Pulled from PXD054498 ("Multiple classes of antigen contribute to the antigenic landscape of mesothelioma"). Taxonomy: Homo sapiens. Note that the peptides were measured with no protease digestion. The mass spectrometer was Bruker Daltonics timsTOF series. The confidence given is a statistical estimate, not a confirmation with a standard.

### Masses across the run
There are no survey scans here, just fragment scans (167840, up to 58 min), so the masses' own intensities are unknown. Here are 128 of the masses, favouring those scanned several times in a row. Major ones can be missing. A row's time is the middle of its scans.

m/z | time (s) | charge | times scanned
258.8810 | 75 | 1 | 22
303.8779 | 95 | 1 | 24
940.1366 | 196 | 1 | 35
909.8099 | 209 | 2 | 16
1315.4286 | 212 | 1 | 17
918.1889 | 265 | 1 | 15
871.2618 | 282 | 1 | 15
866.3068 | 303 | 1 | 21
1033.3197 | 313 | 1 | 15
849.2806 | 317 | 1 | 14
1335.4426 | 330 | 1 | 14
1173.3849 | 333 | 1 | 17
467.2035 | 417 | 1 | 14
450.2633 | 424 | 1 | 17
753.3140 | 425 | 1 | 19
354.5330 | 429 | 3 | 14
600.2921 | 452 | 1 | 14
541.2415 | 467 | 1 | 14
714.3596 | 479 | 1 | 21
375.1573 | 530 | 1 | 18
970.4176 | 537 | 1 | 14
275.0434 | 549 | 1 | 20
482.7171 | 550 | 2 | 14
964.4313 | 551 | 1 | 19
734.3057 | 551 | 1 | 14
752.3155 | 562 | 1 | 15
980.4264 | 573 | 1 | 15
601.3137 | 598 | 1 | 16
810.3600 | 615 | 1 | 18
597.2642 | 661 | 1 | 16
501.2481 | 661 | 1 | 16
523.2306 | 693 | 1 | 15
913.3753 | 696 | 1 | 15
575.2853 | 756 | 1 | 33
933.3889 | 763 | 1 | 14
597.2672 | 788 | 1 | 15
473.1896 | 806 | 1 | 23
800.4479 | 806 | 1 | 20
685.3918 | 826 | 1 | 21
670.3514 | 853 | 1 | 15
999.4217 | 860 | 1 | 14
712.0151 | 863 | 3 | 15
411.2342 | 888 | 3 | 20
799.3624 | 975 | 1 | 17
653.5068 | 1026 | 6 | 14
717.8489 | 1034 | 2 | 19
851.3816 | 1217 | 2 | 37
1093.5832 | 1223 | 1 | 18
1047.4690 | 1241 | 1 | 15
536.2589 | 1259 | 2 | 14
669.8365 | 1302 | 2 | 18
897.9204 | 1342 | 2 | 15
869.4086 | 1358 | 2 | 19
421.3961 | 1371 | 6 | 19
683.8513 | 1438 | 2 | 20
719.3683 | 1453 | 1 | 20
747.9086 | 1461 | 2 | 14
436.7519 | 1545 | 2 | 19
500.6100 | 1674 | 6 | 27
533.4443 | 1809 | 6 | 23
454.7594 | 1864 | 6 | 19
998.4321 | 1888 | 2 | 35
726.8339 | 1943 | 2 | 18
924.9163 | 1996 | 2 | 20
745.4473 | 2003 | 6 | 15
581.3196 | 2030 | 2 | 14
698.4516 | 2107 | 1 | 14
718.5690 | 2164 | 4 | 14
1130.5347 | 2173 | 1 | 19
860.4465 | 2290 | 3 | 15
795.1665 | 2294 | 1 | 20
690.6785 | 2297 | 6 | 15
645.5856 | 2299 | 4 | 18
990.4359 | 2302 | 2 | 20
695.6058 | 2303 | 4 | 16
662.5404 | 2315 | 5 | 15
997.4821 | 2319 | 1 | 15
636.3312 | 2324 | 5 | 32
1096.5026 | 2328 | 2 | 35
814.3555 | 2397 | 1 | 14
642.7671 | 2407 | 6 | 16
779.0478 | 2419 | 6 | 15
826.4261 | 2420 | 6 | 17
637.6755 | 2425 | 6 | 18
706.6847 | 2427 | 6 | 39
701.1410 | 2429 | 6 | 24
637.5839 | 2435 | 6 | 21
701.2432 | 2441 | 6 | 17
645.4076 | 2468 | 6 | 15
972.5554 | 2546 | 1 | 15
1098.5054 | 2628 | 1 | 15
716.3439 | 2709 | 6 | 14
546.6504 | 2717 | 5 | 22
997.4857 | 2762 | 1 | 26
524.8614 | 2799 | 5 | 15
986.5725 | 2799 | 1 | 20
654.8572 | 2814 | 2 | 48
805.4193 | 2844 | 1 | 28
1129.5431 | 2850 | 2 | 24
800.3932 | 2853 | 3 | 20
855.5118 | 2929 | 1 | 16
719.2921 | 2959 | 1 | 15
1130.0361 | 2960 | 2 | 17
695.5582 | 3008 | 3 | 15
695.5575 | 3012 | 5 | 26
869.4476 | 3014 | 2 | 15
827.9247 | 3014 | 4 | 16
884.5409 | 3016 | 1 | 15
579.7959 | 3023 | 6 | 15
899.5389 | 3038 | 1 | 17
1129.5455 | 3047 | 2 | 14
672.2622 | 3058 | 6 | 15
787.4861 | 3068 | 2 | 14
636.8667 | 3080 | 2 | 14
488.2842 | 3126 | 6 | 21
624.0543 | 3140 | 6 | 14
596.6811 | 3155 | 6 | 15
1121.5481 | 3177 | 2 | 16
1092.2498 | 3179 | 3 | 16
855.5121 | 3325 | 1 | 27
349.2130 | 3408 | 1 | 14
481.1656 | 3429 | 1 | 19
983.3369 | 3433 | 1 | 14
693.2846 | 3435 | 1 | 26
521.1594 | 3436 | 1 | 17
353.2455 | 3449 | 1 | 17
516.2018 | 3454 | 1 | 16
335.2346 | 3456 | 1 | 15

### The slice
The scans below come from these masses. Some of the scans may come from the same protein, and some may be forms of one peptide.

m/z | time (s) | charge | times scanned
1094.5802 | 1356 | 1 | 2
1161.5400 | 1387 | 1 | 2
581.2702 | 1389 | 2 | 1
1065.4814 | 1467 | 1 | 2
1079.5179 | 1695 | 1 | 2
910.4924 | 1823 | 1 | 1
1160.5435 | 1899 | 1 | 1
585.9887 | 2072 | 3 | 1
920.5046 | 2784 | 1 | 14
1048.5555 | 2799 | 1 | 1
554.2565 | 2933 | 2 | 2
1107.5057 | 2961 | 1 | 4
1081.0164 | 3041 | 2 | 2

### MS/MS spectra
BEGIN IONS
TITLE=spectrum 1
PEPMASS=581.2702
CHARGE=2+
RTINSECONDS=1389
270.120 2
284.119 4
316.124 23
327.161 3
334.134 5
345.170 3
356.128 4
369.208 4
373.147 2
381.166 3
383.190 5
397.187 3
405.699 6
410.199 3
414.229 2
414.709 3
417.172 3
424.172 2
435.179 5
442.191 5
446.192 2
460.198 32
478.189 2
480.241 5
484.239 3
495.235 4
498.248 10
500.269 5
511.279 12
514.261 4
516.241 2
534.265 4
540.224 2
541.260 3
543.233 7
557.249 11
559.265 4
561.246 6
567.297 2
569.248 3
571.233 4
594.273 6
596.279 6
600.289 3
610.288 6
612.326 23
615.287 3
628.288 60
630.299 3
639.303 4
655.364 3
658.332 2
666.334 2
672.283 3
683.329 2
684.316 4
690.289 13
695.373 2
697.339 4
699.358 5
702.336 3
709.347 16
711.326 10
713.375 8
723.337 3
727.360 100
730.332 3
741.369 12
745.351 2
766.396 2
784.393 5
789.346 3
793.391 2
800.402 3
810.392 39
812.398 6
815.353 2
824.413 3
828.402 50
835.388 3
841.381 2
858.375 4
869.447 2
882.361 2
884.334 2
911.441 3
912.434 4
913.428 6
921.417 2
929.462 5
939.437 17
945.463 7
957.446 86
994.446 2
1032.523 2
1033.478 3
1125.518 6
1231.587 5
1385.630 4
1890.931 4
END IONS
Peaks accounted for: b5-H2O 2+ 270.12, internal-DPA 284.12, y2-H2O 316.12, b3-H2O 327.16, y2 334.13, b3 345.17, internal-PAVT 369.21, internal-DPAV 383.19, b8-H2O 2+ 405.70, b8 2+ 414.71, y3-H2O 417.17, y3 435.18, b4-H2O 442.19, b4 460.20, internal-PAVTE 498.25, y4-H2O 516.24, y4 534.27, b5-NH3 540.22, b5 557.25, a6 600.29, b6-H2O 610.29, b6 628.29, y6-H2O 684.32, a7 699.36, y6 702.34, b7-H2O 709.35, b7 727.36, a8 800.40, b8-H2O 810.39, b8 828.40, b9-H2O 939.44, y8 945.46, b9 957.45
Sequence: DTKDPAVTEW [99%]
Protein: Toll-like receptor 7 (TLR7, Q9NYK1)

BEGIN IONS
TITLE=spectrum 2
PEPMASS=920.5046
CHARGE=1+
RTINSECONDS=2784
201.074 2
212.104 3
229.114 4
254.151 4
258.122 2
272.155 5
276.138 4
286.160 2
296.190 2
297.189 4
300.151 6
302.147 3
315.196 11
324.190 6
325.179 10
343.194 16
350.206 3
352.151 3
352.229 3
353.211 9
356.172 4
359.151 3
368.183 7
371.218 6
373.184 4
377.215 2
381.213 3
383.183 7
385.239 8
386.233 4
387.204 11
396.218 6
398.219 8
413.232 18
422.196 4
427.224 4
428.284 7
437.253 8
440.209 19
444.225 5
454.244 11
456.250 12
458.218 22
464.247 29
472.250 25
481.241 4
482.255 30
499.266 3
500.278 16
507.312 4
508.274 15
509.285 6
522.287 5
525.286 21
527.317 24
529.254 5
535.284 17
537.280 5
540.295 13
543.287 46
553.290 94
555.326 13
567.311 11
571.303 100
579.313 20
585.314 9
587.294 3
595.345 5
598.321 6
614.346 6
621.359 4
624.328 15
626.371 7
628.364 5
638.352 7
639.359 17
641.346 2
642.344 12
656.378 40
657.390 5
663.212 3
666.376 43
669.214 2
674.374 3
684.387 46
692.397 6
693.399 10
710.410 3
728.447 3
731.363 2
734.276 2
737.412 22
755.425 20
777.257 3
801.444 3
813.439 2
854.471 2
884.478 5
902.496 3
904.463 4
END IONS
Peaks accounted for: b2 229.11, internal-IGT-H2O 254.15, internal-IGT 272.16, internal-IGTA 343.19, y3 350.21, b4-H2O 381.21, b5-H2O 482.26, b5 500.28, y5 522.29, b6-H2O 553.29, b6 571.30, y6 579.31, b7-H2O 666.38, y7-H2O 674.37, b7 684.39, y7 692.40, b8-H2O 737.41, b8 755.43, parent-H2O 902.50
Sequence: EVIGTAIAF [99%]
Protein: Natural resistance-associated macrophage protein 1 (SLC11A1, P49279)

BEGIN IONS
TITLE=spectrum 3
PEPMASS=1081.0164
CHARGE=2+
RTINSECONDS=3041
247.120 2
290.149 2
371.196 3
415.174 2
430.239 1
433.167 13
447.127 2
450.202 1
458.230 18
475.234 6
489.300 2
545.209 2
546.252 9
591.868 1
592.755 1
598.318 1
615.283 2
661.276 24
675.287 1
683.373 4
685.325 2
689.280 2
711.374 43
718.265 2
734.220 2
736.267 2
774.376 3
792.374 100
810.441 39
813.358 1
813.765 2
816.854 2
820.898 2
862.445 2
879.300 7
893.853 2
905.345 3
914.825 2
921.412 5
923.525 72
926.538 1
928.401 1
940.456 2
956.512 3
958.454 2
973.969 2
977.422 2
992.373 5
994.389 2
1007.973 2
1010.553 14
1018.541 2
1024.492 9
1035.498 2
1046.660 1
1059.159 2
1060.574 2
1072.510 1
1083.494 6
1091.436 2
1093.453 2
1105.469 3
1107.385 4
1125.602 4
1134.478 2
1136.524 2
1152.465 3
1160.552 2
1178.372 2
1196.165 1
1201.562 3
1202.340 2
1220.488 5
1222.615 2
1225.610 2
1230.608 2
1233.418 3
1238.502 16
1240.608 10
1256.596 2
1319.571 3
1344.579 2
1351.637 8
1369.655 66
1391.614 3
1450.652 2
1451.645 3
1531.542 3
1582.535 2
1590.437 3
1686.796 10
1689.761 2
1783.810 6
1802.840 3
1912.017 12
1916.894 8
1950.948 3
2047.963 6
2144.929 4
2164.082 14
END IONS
Peaks accounted for: b3 371.20, a4 430.24, internal-PGYD 433.17, internal-SDDE 447.13, b4 458.23, y4 475.23, internal-PGYDL 546.25, internal-PGYDLD 661.28, a7 683.37, b13 2+ 685.33, b7 711.37, y7-H2O 774.38, y7 792.37, b8 810.44, y8 921.41, b9 923.53, y18 2+ 973.97, b10 1010.55, y19 2+ 1024.49, parent-NH3 2+ 1072.51, b11 1125.60, y11-H2O 1220.49, b12-H2O 1222.62, y11 1238.50, b12 1240.61, b13-H2O 1351.64, b13 1369.66, y13 1450.65, y13 13C 1451.65, b16 1686.80, b17-H2O 1783.81, y19 2047.96
Sequence: [Acetyl]-ATRSPGVVISDDEPGYDLDL [99%]
Protein: Hypoxanthine-guanine phosphoribosyltransferase (HPRT1, P00492)

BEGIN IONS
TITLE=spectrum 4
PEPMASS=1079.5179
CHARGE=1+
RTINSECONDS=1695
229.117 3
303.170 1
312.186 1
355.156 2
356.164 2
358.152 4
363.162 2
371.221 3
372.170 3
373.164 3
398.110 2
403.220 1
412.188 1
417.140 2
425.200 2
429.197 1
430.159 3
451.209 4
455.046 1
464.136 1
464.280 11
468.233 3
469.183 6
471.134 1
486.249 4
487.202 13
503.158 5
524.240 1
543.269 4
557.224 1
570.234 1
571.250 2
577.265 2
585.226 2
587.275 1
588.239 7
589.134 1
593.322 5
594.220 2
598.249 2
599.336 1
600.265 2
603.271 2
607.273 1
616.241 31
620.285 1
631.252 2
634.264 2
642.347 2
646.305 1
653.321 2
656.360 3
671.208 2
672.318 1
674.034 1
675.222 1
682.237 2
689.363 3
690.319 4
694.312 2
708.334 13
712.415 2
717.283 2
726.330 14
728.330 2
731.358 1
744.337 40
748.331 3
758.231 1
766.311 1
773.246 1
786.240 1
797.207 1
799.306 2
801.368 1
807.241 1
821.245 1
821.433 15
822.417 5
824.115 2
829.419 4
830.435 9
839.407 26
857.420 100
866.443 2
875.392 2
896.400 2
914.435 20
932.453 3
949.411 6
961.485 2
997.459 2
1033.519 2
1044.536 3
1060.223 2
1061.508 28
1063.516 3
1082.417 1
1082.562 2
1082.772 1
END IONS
Peaks accounted for: internal-ID 229.12, internal-DEK-H2O 355.16, internal-EID 358.15, internal-EKI 371.22, b3 372.17, internal-DEK 373.16, y4 464.28, b4-H2O 469.18, internal-IDEK 486.25, b4 487.20, a5 588.24, y5 593.32, b5 616.24, y6 708.33, b6-H2O 726.33, b6 744.34, y7 821.43, a7 829.42, b7-H2O 839.41, b7 857.42, b8 914.44, y8-H2O 932.45, parent-H2O 1061.51
Sequence: EEIDEKIGF [99%]
Protein: Myb/SANT-like DNA-binding domain-containing protein 4 (MSANTD4, Q8NCY6)

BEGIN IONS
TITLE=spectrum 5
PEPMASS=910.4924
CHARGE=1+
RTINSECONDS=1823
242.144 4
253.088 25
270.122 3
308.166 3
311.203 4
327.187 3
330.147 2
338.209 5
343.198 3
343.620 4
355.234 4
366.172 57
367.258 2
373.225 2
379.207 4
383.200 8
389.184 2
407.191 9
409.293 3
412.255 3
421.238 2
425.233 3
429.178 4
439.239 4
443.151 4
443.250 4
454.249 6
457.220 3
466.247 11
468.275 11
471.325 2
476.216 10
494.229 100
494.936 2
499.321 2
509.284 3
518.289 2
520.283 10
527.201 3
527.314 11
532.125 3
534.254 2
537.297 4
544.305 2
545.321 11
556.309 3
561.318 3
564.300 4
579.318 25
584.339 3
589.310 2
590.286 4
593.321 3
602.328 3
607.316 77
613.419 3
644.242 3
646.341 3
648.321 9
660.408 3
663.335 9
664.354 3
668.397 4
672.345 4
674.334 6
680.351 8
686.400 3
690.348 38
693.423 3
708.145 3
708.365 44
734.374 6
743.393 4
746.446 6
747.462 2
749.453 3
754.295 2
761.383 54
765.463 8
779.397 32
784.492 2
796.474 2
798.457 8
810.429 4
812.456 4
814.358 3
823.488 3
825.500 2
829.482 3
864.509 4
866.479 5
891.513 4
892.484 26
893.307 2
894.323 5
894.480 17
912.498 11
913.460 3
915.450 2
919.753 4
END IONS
Peaks accounted for: internal-IQ 242.14, b2 253.09, internal-QIT 343.20, internal-IQI 355.23, b3 366.17, internal-HIQ 379.21, b4-H2O 476.22, b4 494.23, y5-H2O 527.31, y5 545.32, a5 579.32, b5-H2O 589.31, b5-NH3 590.29, b5 607.32, b6-H2O 690.35, b6 708.37, b7-H2O 761.38, b7 779.40, parent-H2O 892.48
Sequence: DHIQITAL [99%]
Protein: Ubiquitin thioesterase OTUB2 (OTUB2, Q96DC9)

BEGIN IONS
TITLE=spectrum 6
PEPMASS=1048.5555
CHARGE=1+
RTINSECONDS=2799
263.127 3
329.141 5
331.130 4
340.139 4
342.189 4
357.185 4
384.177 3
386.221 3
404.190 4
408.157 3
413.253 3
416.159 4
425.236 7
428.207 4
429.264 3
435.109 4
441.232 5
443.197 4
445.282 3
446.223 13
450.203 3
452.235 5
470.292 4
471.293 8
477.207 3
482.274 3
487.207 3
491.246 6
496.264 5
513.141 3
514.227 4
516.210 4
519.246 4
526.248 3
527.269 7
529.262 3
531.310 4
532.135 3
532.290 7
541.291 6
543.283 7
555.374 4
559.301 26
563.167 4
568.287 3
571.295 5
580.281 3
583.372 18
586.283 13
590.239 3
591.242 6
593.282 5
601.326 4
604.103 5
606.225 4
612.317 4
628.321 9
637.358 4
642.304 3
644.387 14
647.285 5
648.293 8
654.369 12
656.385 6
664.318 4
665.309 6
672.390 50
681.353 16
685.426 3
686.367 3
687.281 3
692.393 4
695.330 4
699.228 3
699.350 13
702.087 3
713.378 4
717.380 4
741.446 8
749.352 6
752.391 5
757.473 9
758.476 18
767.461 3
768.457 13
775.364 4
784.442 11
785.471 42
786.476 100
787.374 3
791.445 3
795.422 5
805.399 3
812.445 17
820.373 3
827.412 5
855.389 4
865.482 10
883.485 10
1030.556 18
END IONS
Against scan 2, this peptide measures about 128.05 Da heavier. Shared peaks include that scan's y7. Shifted by that mass: that scan's b5 to 628.32 (b6 here), b6 to 699.35 (b7 here), b7 to 812.45 (b8 here), b8 to 883.49 (b9 here).
Peaks accounted for: b3 357.19, b5 527.27, b6 628.32, b7-H2O 681.35, y7 692.39, b7 699.35, a8 784.44, y8 791.45, b8-NH3 795.42, b8 812.45, b9-H2O 865.48, b9 883.49, parent-H2O 1030.56
Sequence: QEVIGTAIAF [98%]
Protein: Natural resistance-associated macrophage protein 1 (SLC11A1, P49279)

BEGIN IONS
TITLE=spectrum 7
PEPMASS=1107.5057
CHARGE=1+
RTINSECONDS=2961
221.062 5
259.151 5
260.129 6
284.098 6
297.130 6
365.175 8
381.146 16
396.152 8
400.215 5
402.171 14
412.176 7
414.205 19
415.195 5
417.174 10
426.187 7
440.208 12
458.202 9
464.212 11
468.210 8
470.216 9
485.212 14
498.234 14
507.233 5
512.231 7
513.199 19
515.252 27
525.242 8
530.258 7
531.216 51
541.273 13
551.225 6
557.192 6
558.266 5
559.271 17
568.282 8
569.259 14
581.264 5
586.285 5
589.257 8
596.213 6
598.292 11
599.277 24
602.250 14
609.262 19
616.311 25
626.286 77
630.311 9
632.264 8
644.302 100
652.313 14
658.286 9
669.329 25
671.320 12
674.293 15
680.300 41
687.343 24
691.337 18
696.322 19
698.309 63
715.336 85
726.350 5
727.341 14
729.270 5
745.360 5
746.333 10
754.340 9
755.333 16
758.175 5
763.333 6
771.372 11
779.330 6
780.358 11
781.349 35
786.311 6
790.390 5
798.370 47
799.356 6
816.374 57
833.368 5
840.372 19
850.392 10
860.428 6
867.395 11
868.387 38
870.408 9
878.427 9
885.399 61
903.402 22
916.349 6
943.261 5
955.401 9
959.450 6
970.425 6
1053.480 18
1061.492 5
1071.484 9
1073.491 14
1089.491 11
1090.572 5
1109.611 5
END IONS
Peaks accounted for: internal-NLAT 400.22, internal-TWN 402.17, internal-WNL 414.21, b3 417.17, y4 464.21, b4-H2O 513.20, internal-TWNL 515.25, b4 531.22, a5 616.31, b5-H2O 626.29, b5 644.30, a6 687.34, y6 691.34, b6-NH3 698.31, b6 715.34, b7-H2O 798.37, b7-NH3 799.36, b7 816.37, b8-H2O 885.40, parent-H2O 1089.49
Sequence: ETWNLATSW [99%]
Protein: Coiled-coil domain-containing protein 107 (CCDC107, Q8WV48)

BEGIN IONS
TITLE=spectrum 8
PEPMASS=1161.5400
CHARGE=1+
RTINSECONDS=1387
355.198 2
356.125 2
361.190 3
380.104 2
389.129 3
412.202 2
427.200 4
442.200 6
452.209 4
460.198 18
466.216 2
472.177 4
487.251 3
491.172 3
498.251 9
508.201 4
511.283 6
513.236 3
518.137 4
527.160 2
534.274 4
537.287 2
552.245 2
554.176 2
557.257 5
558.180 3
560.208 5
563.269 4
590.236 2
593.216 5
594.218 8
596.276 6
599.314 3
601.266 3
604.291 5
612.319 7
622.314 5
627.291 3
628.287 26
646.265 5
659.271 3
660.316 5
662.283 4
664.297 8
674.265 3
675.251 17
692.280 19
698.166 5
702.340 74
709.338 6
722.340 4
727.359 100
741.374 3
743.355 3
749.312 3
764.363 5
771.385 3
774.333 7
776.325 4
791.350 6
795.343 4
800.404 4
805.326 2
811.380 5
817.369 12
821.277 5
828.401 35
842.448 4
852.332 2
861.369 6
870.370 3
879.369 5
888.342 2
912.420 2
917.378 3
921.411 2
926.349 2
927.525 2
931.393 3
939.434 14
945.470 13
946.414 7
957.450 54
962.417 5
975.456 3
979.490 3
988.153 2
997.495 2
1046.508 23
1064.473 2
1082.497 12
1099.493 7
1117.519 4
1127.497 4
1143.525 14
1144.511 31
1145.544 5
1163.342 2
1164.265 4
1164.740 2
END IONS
The same neutral mass as scan 1, in a different charge state and at about the same time. Shared peaks include that scan's b4, b5, b6, b7, b8, b9, y6 and y8.
Peaks accounted for: b4 460.20, internal-PAVTE 498.25, b5 557.26, b6 628.29, y6 702.34, b7-H2O 709.34, b7 727.36, a8 800.40, b8-NH3 811.38, y7 817.37, b8 828.40, b9-H2O 939.43, y8 945.47, b9 957.45, y9 1046.51, parent-H2O 1143.53, parent-NH3 1144.51
Sequence: DTKDPAVTEW [99%]
Protein: Toll-like receptor 7 (TLR7, Q9NYK1)

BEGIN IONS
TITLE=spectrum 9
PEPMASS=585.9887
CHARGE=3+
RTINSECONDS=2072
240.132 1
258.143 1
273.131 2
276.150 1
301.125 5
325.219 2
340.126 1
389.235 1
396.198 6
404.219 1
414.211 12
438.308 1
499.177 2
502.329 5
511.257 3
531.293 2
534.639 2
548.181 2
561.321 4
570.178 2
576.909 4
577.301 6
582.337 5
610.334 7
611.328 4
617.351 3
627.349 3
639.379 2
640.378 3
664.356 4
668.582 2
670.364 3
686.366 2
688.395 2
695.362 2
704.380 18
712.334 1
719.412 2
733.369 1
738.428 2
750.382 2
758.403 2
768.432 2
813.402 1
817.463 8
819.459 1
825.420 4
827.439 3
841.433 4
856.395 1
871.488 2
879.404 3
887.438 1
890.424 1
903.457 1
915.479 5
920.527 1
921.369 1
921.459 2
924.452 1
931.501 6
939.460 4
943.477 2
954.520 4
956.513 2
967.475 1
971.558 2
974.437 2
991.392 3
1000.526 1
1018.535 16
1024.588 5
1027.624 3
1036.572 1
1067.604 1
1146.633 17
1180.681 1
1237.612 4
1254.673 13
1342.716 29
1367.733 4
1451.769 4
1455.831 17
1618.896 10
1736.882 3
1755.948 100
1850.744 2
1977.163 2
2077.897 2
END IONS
Peaks accounted for: y2-H2O 258.14, a2 273.13, y2 276.15, b2 301.13, internal-PVK 325.22, y3 389.24, b3-H2O 396.20, b7-H2O 2+ 404.22, b3 414.21, internal-IPVK 438.31, y4 502.33, b4 511.26, b10-H2O 2+ 561.32, a5 582.34, b5 610.33, b5 13C 611.33, y5 617.35, internal-PVKSNL 639.38, y6-H2O 686.37, y6 704.38, y13-H2O 2+ 719.41, b6 738.43, y7 817.46, y8 931.50, y9-H2O 1000.53, y9 1018.54, y10 1146.63, b11-NH3 1237.61, b11 1254.67, y12 1342.72, b12 1367.73, y13 1455.83, y14 1618.90, parent 1755.95
Sequence: HYIPVKSNLSDLLEK [99%]
Protein: Protein O-glucosyltransferase 2 (POGLUT2, Q6UW63)

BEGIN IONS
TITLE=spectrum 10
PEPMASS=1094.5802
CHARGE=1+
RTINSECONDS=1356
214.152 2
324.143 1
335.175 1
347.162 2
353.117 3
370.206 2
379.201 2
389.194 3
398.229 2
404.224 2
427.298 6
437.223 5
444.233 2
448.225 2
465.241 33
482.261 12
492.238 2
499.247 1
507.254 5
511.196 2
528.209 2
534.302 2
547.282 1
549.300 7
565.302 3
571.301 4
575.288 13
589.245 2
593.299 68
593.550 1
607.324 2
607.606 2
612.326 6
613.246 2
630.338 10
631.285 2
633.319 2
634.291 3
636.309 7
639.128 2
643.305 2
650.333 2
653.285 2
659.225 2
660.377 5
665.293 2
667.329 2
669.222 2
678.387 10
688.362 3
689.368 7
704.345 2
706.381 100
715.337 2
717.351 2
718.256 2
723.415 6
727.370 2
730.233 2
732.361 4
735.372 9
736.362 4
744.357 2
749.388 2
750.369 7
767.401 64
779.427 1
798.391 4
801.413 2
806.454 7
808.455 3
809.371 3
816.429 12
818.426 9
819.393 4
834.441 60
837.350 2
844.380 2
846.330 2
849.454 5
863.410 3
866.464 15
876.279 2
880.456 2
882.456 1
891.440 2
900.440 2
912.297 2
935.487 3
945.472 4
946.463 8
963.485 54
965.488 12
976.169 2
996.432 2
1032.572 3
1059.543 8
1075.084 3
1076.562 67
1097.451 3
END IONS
Peaks accounted for: internal-QLQ 370.21, internal-HQL 379.20, y3 389.19, b4 465.24, internal-QLQE 499.25, a5 565.30, b5-H2O 575.29, b5 593.30, y5-H2O 612.33, y5 630.34, a6 678.39, b6-H2O 688.36, b6 706.38, y6-H2O 749.39, y6-NH3 750.37, y6 767.40, a7 806.45, b7-H2O 816.43, b7 834.44, y7 866.46, a8 935.49, b8-H2O 945.47, b8-NH3 946.46, b8 963.49, parent-H2O 1076.56
Sequence: EVVHQLQEI [99%]
Protein: Cyclin-G-associated kinase (GAK, O14976)

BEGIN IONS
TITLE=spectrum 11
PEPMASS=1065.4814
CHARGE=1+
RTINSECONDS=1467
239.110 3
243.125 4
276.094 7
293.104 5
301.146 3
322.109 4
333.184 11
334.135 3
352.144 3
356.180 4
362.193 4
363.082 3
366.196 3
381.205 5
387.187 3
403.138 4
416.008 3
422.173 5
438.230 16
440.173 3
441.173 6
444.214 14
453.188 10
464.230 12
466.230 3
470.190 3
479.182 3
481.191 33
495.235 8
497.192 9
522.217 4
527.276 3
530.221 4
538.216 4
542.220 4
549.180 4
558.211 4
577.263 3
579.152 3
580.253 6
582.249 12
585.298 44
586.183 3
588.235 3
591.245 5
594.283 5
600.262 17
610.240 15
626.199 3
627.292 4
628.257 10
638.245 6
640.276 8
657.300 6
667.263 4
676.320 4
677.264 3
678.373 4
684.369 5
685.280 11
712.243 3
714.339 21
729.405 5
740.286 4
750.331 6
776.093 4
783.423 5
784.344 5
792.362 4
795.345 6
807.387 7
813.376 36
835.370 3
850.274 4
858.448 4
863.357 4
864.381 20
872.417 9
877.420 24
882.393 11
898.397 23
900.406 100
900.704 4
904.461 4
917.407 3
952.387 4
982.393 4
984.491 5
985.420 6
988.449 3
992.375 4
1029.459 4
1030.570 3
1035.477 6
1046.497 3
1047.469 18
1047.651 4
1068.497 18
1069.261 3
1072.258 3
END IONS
Peaks accounted for: internal-FGK 333.18, internal-EFG 334.14, b3 352.14, y3 381.21, internal-YEF-H2O 422.17, y4 438.23, internal-YEF 440.17, a4 453.19, b4 481.19, internal-YEFG 497.19, y5 585.30, a5 600.26, b5-H2O 610.24, b5 628.26, b6-H2O 667.26, b6 685.28, y6 714.34, b7 813.38, a8 872.42, b8-H2O 882.39, b8 900.41, parent-H2O 1047.47
Sequence: STYEFGKSF [99%]
Protein: Mitochondrial glutathione transporter SLC25A39 (SLC25A39, Q9BZJ4)

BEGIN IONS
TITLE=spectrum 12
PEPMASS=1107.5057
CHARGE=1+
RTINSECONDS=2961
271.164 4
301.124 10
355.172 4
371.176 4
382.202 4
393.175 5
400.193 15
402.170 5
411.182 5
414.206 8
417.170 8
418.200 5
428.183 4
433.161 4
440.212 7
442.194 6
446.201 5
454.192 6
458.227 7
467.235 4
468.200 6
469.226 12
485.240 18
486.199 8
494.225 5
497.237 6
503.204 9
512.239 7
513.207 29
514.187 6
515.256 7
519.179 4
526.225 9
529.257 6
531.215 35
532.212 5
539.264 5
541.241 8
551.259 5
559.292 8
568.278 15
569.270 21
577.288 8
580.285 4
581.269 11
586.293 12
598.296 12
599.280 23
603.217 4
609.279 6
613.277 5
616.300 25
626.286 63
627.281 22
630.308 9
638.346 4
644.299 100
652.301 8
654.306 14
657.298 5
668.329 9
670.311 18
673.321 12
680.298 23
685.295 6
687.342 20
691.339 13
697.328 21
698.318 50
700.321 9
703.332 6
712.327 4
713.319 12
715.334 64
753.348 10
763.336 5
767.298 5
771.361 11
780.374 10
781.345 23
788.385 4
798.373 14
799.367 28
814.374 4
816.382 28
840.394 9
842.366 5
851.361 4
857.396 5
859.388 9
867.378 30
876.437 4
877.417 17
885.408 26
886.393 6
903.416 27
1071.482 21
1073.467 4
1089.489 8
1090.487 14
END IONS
Same precursor as scan 7 and at about the same time. The peaks in common include that scan's b3, b4, b5, b6, b7 and y6.
Peaks accounted for: internal-WN 301.12, y3 393.18, internal-TWN 402.17, internal-WNL 414.21, b3 417.17, y4-H2O 446.20, internal-WNLA 485.24, b4-H2O 513.21, b4-NH3 514.19, internal-TWNL 515.26, b4 531.22, b4 13C 532.21, y5-H2O 559.29, y5 577.29, a5 616.30, b5-H2O 626.29, b5-NH3 627.28, b5 644.30, y6-H2O 673.32, a6 687.34, y6 691.34, b6-H2O 697.33, b6-NH3 698.32, b6 715.33, a7 788.39, b7-H2O 798.37, b7-NH3 799.37, b7 816.38, y7-H2O 859.39, y7 877.42, b8-H2O 885.41, b8-NH3 886.39, b8 903.42, parent-H2O 1089.49, parent-NH3 1090.49
Sequence: ETWNLATSW [99%]
Protein: Coiled-coil domain-containing protein 107 (CCDC107, Q8WV48)

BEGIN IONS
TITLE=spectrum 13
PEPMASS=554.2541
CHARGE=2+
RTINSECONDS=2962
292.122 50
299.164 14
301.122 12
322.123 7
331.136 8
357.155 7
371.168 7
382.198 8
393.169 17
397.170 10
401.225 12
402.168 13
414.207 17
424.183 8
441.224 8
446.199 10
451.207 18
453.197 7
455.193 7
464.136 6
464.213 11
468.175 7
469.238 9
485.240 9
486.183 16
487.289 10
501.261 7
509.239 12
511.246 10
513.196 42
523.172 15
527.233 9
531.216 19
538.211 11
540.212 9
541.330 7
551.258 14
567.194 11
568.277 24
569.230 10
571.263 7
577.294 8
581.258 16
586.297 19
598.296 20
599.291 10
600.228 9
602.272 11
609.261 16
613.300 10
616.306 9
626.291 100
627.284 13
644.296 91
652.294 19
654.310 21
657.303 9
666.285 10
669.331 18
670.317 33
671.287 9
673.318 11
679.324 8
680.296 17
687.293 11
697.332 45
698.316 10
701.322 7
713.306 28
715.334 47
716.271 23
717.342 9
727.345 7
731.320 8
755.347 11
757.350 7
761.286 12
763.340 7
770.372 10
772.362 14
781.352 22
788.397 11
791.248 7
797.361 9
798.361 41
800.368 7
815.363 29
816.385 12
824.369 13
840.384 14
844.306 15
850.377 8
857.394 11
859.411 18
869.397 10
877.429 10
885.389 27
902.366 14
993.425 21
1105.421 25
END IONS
Same neutral mass as scan 7, in a different charge state and at about the same time. Shared peaks include that scan's b4, b5, b6, b7 and y4.
Peaks accounted for: y2 292.12, internal-NLA 299.16, y3 393.17, internal-TWN 402.17, internal-WNL 414.21, y4-H2O 446.20, y4 464.21, internal-WNLA 485.24, b4-H2O 513.20, b4 531.22, y5 577.29, a5 616.31, b5-H2O 626.29, b5-NH3 627.28, b5 644.30, y6-H2O 673.32, b6-H2O 697.33, b6-NH3 698.32, b6 715.33, a7 788.40, b7-H2O 798.36, b7 816.39, y7-H2O 859.41, y7 877.43, b8-H2O 885.39
Sequence: ETWNLATSW [99%]
Protein: Coiled-coil domain-containing protein 107 (CCDC107, Q8WV48)

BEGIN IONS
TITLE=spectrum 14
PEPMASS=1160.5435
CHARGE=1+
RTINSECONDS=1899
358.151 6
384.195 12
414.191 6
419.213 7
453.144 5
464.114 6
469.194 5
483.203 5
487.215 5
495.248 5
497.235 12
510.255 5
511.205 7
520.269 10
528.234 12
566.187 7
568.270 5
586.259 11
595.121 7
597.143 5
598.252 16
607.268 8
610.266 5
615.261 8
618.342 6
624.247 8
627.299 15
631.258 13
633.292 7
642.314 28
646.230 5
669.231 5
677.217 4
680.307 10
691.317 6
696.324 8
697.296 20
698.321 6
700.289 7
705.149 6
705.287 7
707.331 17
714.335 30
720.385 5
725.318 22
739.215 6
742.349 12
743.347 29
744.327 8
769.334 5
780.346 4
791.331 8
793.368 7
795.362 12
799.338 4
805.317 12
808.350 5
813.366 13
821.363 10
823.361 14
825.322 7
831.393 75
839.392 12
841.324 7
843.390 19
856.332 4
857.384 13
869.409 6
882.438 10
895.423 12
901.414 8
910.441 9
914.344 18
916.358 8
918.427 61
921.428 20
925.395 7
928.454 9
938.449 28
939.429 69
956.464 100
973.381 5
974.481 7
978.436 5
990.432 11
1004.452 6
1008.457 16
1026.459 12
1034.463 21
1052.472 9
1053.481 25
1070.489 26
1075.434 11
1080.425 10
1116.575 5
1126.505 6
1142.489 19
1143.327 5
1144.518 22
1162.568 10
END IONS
Peaks accounted for: internal-PTNT 414.19, b5-H2O 510.26, internal-PTNTN 528.23, internal-PTNTNV 627.30, y5 633.29, b6 642.31, b7 743.35, y7-H2O 813.37, y7 831.39, b8-H2O 839.39, b8 857.38, y8-NH3 901.41, y8 918.43, a9 928.45, b9-H2O 938.45, b9-NH3 939.43, b9 956.46
Sequence: EISPTNTNVW [95%]
Protein: Dermatan-sulfate epimerase-like protein (DSEL, Q8IZU8)
Likely co-fragmented peptide: HVFSDGVTNW (1+), giving b3 384.20, b5 586.26, b7 742.35, b8 843.39, y8 925.40

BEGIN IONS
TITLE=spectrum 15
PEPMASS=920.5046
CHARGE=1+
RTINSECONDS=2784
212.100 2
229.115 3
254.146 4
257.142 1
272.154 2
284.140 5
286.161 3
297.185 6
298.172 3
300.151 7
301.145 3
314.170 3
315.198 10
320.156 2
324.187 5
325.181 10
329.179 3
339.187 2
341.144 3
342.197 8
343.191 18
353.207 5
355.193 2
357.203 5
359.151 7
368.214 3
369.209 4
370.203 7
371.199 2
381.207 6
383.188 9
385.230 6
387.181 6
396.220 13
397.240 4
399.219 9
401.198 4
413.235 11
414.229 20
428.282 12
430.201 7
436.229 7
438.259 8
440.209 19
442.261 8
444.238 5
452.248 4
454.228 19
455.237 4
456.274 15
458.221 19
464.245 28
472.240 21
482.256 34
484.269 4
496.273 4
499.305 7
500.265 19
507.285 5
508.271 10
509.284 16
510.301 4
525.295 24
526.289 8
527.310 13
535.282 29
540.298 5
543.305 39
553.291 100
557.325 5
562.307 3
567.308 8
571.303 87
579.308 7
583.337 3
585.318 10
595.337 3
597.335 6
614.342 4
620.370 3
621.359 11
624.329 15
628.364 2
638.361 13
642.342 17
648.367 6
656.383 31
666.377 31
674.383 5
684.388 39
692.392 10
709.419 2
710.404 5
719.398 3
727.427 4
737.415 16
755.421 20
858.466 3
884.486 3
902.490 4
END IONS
The same precursor as scan 2 and at about the same time. The peaks in common include scan 2's b2, b5, b6, b7, b8, y6 and y7.
Peaks accounted for: b2 229.12, internal-IGT-H2O 254.15, internal-IGT 272.15, b3 342.20, internal-IGTA 343.19, internal-TAIA 357.20, b4-H2O 381.21, b4 399.22, b5-H2O 482.26, b5 500.27, a6 543.31, b6-H2O 553.29, b6 571.30, y6 579.31, a7 656.38, b7-H2O 666.38, y7-H2O 674.38, b7 684.39, y7 692.39, a8 727.43, b8-H2O 737.42, b8 755.42, parent-H2O 902.49
Sequence: EVIGTAIAF [99%]
Protein: Natural resistance-associated macrophage protein 1 (SLC11A1, P49279)

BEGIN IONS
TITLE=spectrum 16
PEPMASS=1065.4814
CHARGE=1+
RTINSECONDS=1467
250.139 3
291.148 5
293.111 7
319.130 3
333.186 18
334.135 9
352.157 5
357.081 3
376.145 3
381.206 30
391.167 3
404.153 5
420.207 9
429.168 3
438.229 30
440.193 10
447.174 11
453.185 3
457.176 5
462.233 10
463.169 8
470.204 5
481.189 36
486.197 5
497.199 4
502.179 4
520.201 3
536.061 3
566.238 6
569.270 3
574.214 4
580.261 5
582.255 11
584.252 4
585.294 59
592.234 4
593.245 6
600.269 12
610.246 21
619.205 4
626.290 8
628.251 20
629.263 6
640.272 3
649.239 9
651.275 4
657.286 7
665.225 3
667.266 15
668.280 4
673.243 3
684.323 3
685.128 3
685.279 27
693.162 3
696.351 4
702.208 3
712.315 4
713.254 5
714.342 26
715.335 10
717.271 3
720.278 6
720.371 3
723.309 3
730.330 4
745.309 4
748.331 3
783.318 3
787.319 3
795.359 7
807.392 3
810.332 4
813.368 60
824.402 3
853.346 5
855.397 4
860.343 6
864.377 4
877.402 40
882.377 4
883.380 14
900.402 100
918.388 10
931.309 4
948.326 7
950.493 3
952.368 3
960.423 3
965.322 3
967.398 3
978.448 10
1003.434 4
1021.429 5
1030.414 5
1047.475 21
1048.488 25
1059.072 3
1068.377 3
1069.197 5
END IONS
Same precursor as scan 11 and at about the same time. Shared peaks include scan 11's b5, b6, b7, b8, y3, y4, y5 and y6.
Peaks accounted for: internal-YE 293.11, internal-FGK 333.19, internal-EFG 334.14, y3 381.21, y4 438.23, internal-EFGK 462.23, b4-H2O 463.17, b4 481.19, internal-YEFG 497.20, y5 585.29, a5 600.27, b5-H2O 610.25, b5 628.25, b5 13C 629.26, a6 657.29, b6-H2O 667.27, b6-H2O 13C 668.28, b6 685.28, y6 714.34, y6 13C 715.34, b7-H2O 795.36, b7 813.37, y7 877.40, b8-H2O 882.38, b8-NH3 883.38, b8 900.40, y8-H2O 960.42, y8 978.45, parent-H2O 1047.48, parent-H2O 13C 1048.49
Sequence: STYEFGKSF [99%]
Protein: Mitochondrial glutathione transporter SLC25A39 (SLC25A39, Q9BZJ4)

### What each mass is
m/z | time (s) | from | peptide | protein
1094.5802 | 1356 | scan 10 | EVVHQLQEI | GAK
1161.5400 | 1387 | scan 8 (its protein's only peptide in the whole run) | DTKDPAVTEW | TLR7 (rests on one peptide)
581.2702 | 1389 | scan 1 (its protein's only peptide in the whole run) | DTKDPAVTEW | TLR7 (rests on one peptide)
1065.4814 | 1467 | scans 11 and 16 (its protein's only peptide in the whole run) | STYEFGKSF | SLC25A39 (rests on one peptide)
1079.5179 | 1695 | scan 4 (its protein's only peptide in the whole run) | EEIDEKIGF | MSANTD4 (rests on one peptide)
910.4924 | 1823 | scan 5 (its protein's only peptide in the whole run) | DHIQITAL | OTUB2 (rests on one peptide)
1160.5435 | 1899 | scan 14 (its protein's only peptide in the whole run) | EISPTNTNVW | DSEL (rests on one peptide)
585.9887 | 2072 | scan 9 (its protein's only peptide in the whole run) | HYIPVKSNLSDLLEK | POGLUT2 (rests on one peptide)
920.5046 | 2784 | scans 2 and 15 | EVIGTAIAF | SLC11A1
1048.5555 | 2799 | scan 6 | QEVIGTAIAF | SLC11A1
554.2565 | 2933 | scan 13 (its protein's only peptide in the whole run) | ETWNLATSW | CCDC107 (rests on one peptide)
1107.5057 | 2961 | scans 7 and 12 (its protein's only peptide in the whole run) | ETWNLATSW | CCDC107 (rests on one peptide)
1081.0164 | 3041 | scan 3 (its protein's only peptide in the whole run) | [Acetyl]-ATRSPGVVISDDEPGYDLDL | HPRT1 (rests on one peptide)

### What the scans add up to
- Scans 2, 6 and 15: 2 peptides of Natural resistance-associated macrophage protein 1 (SLC11A1, P49279). These scans cover residues 151-160 of its 550 residues.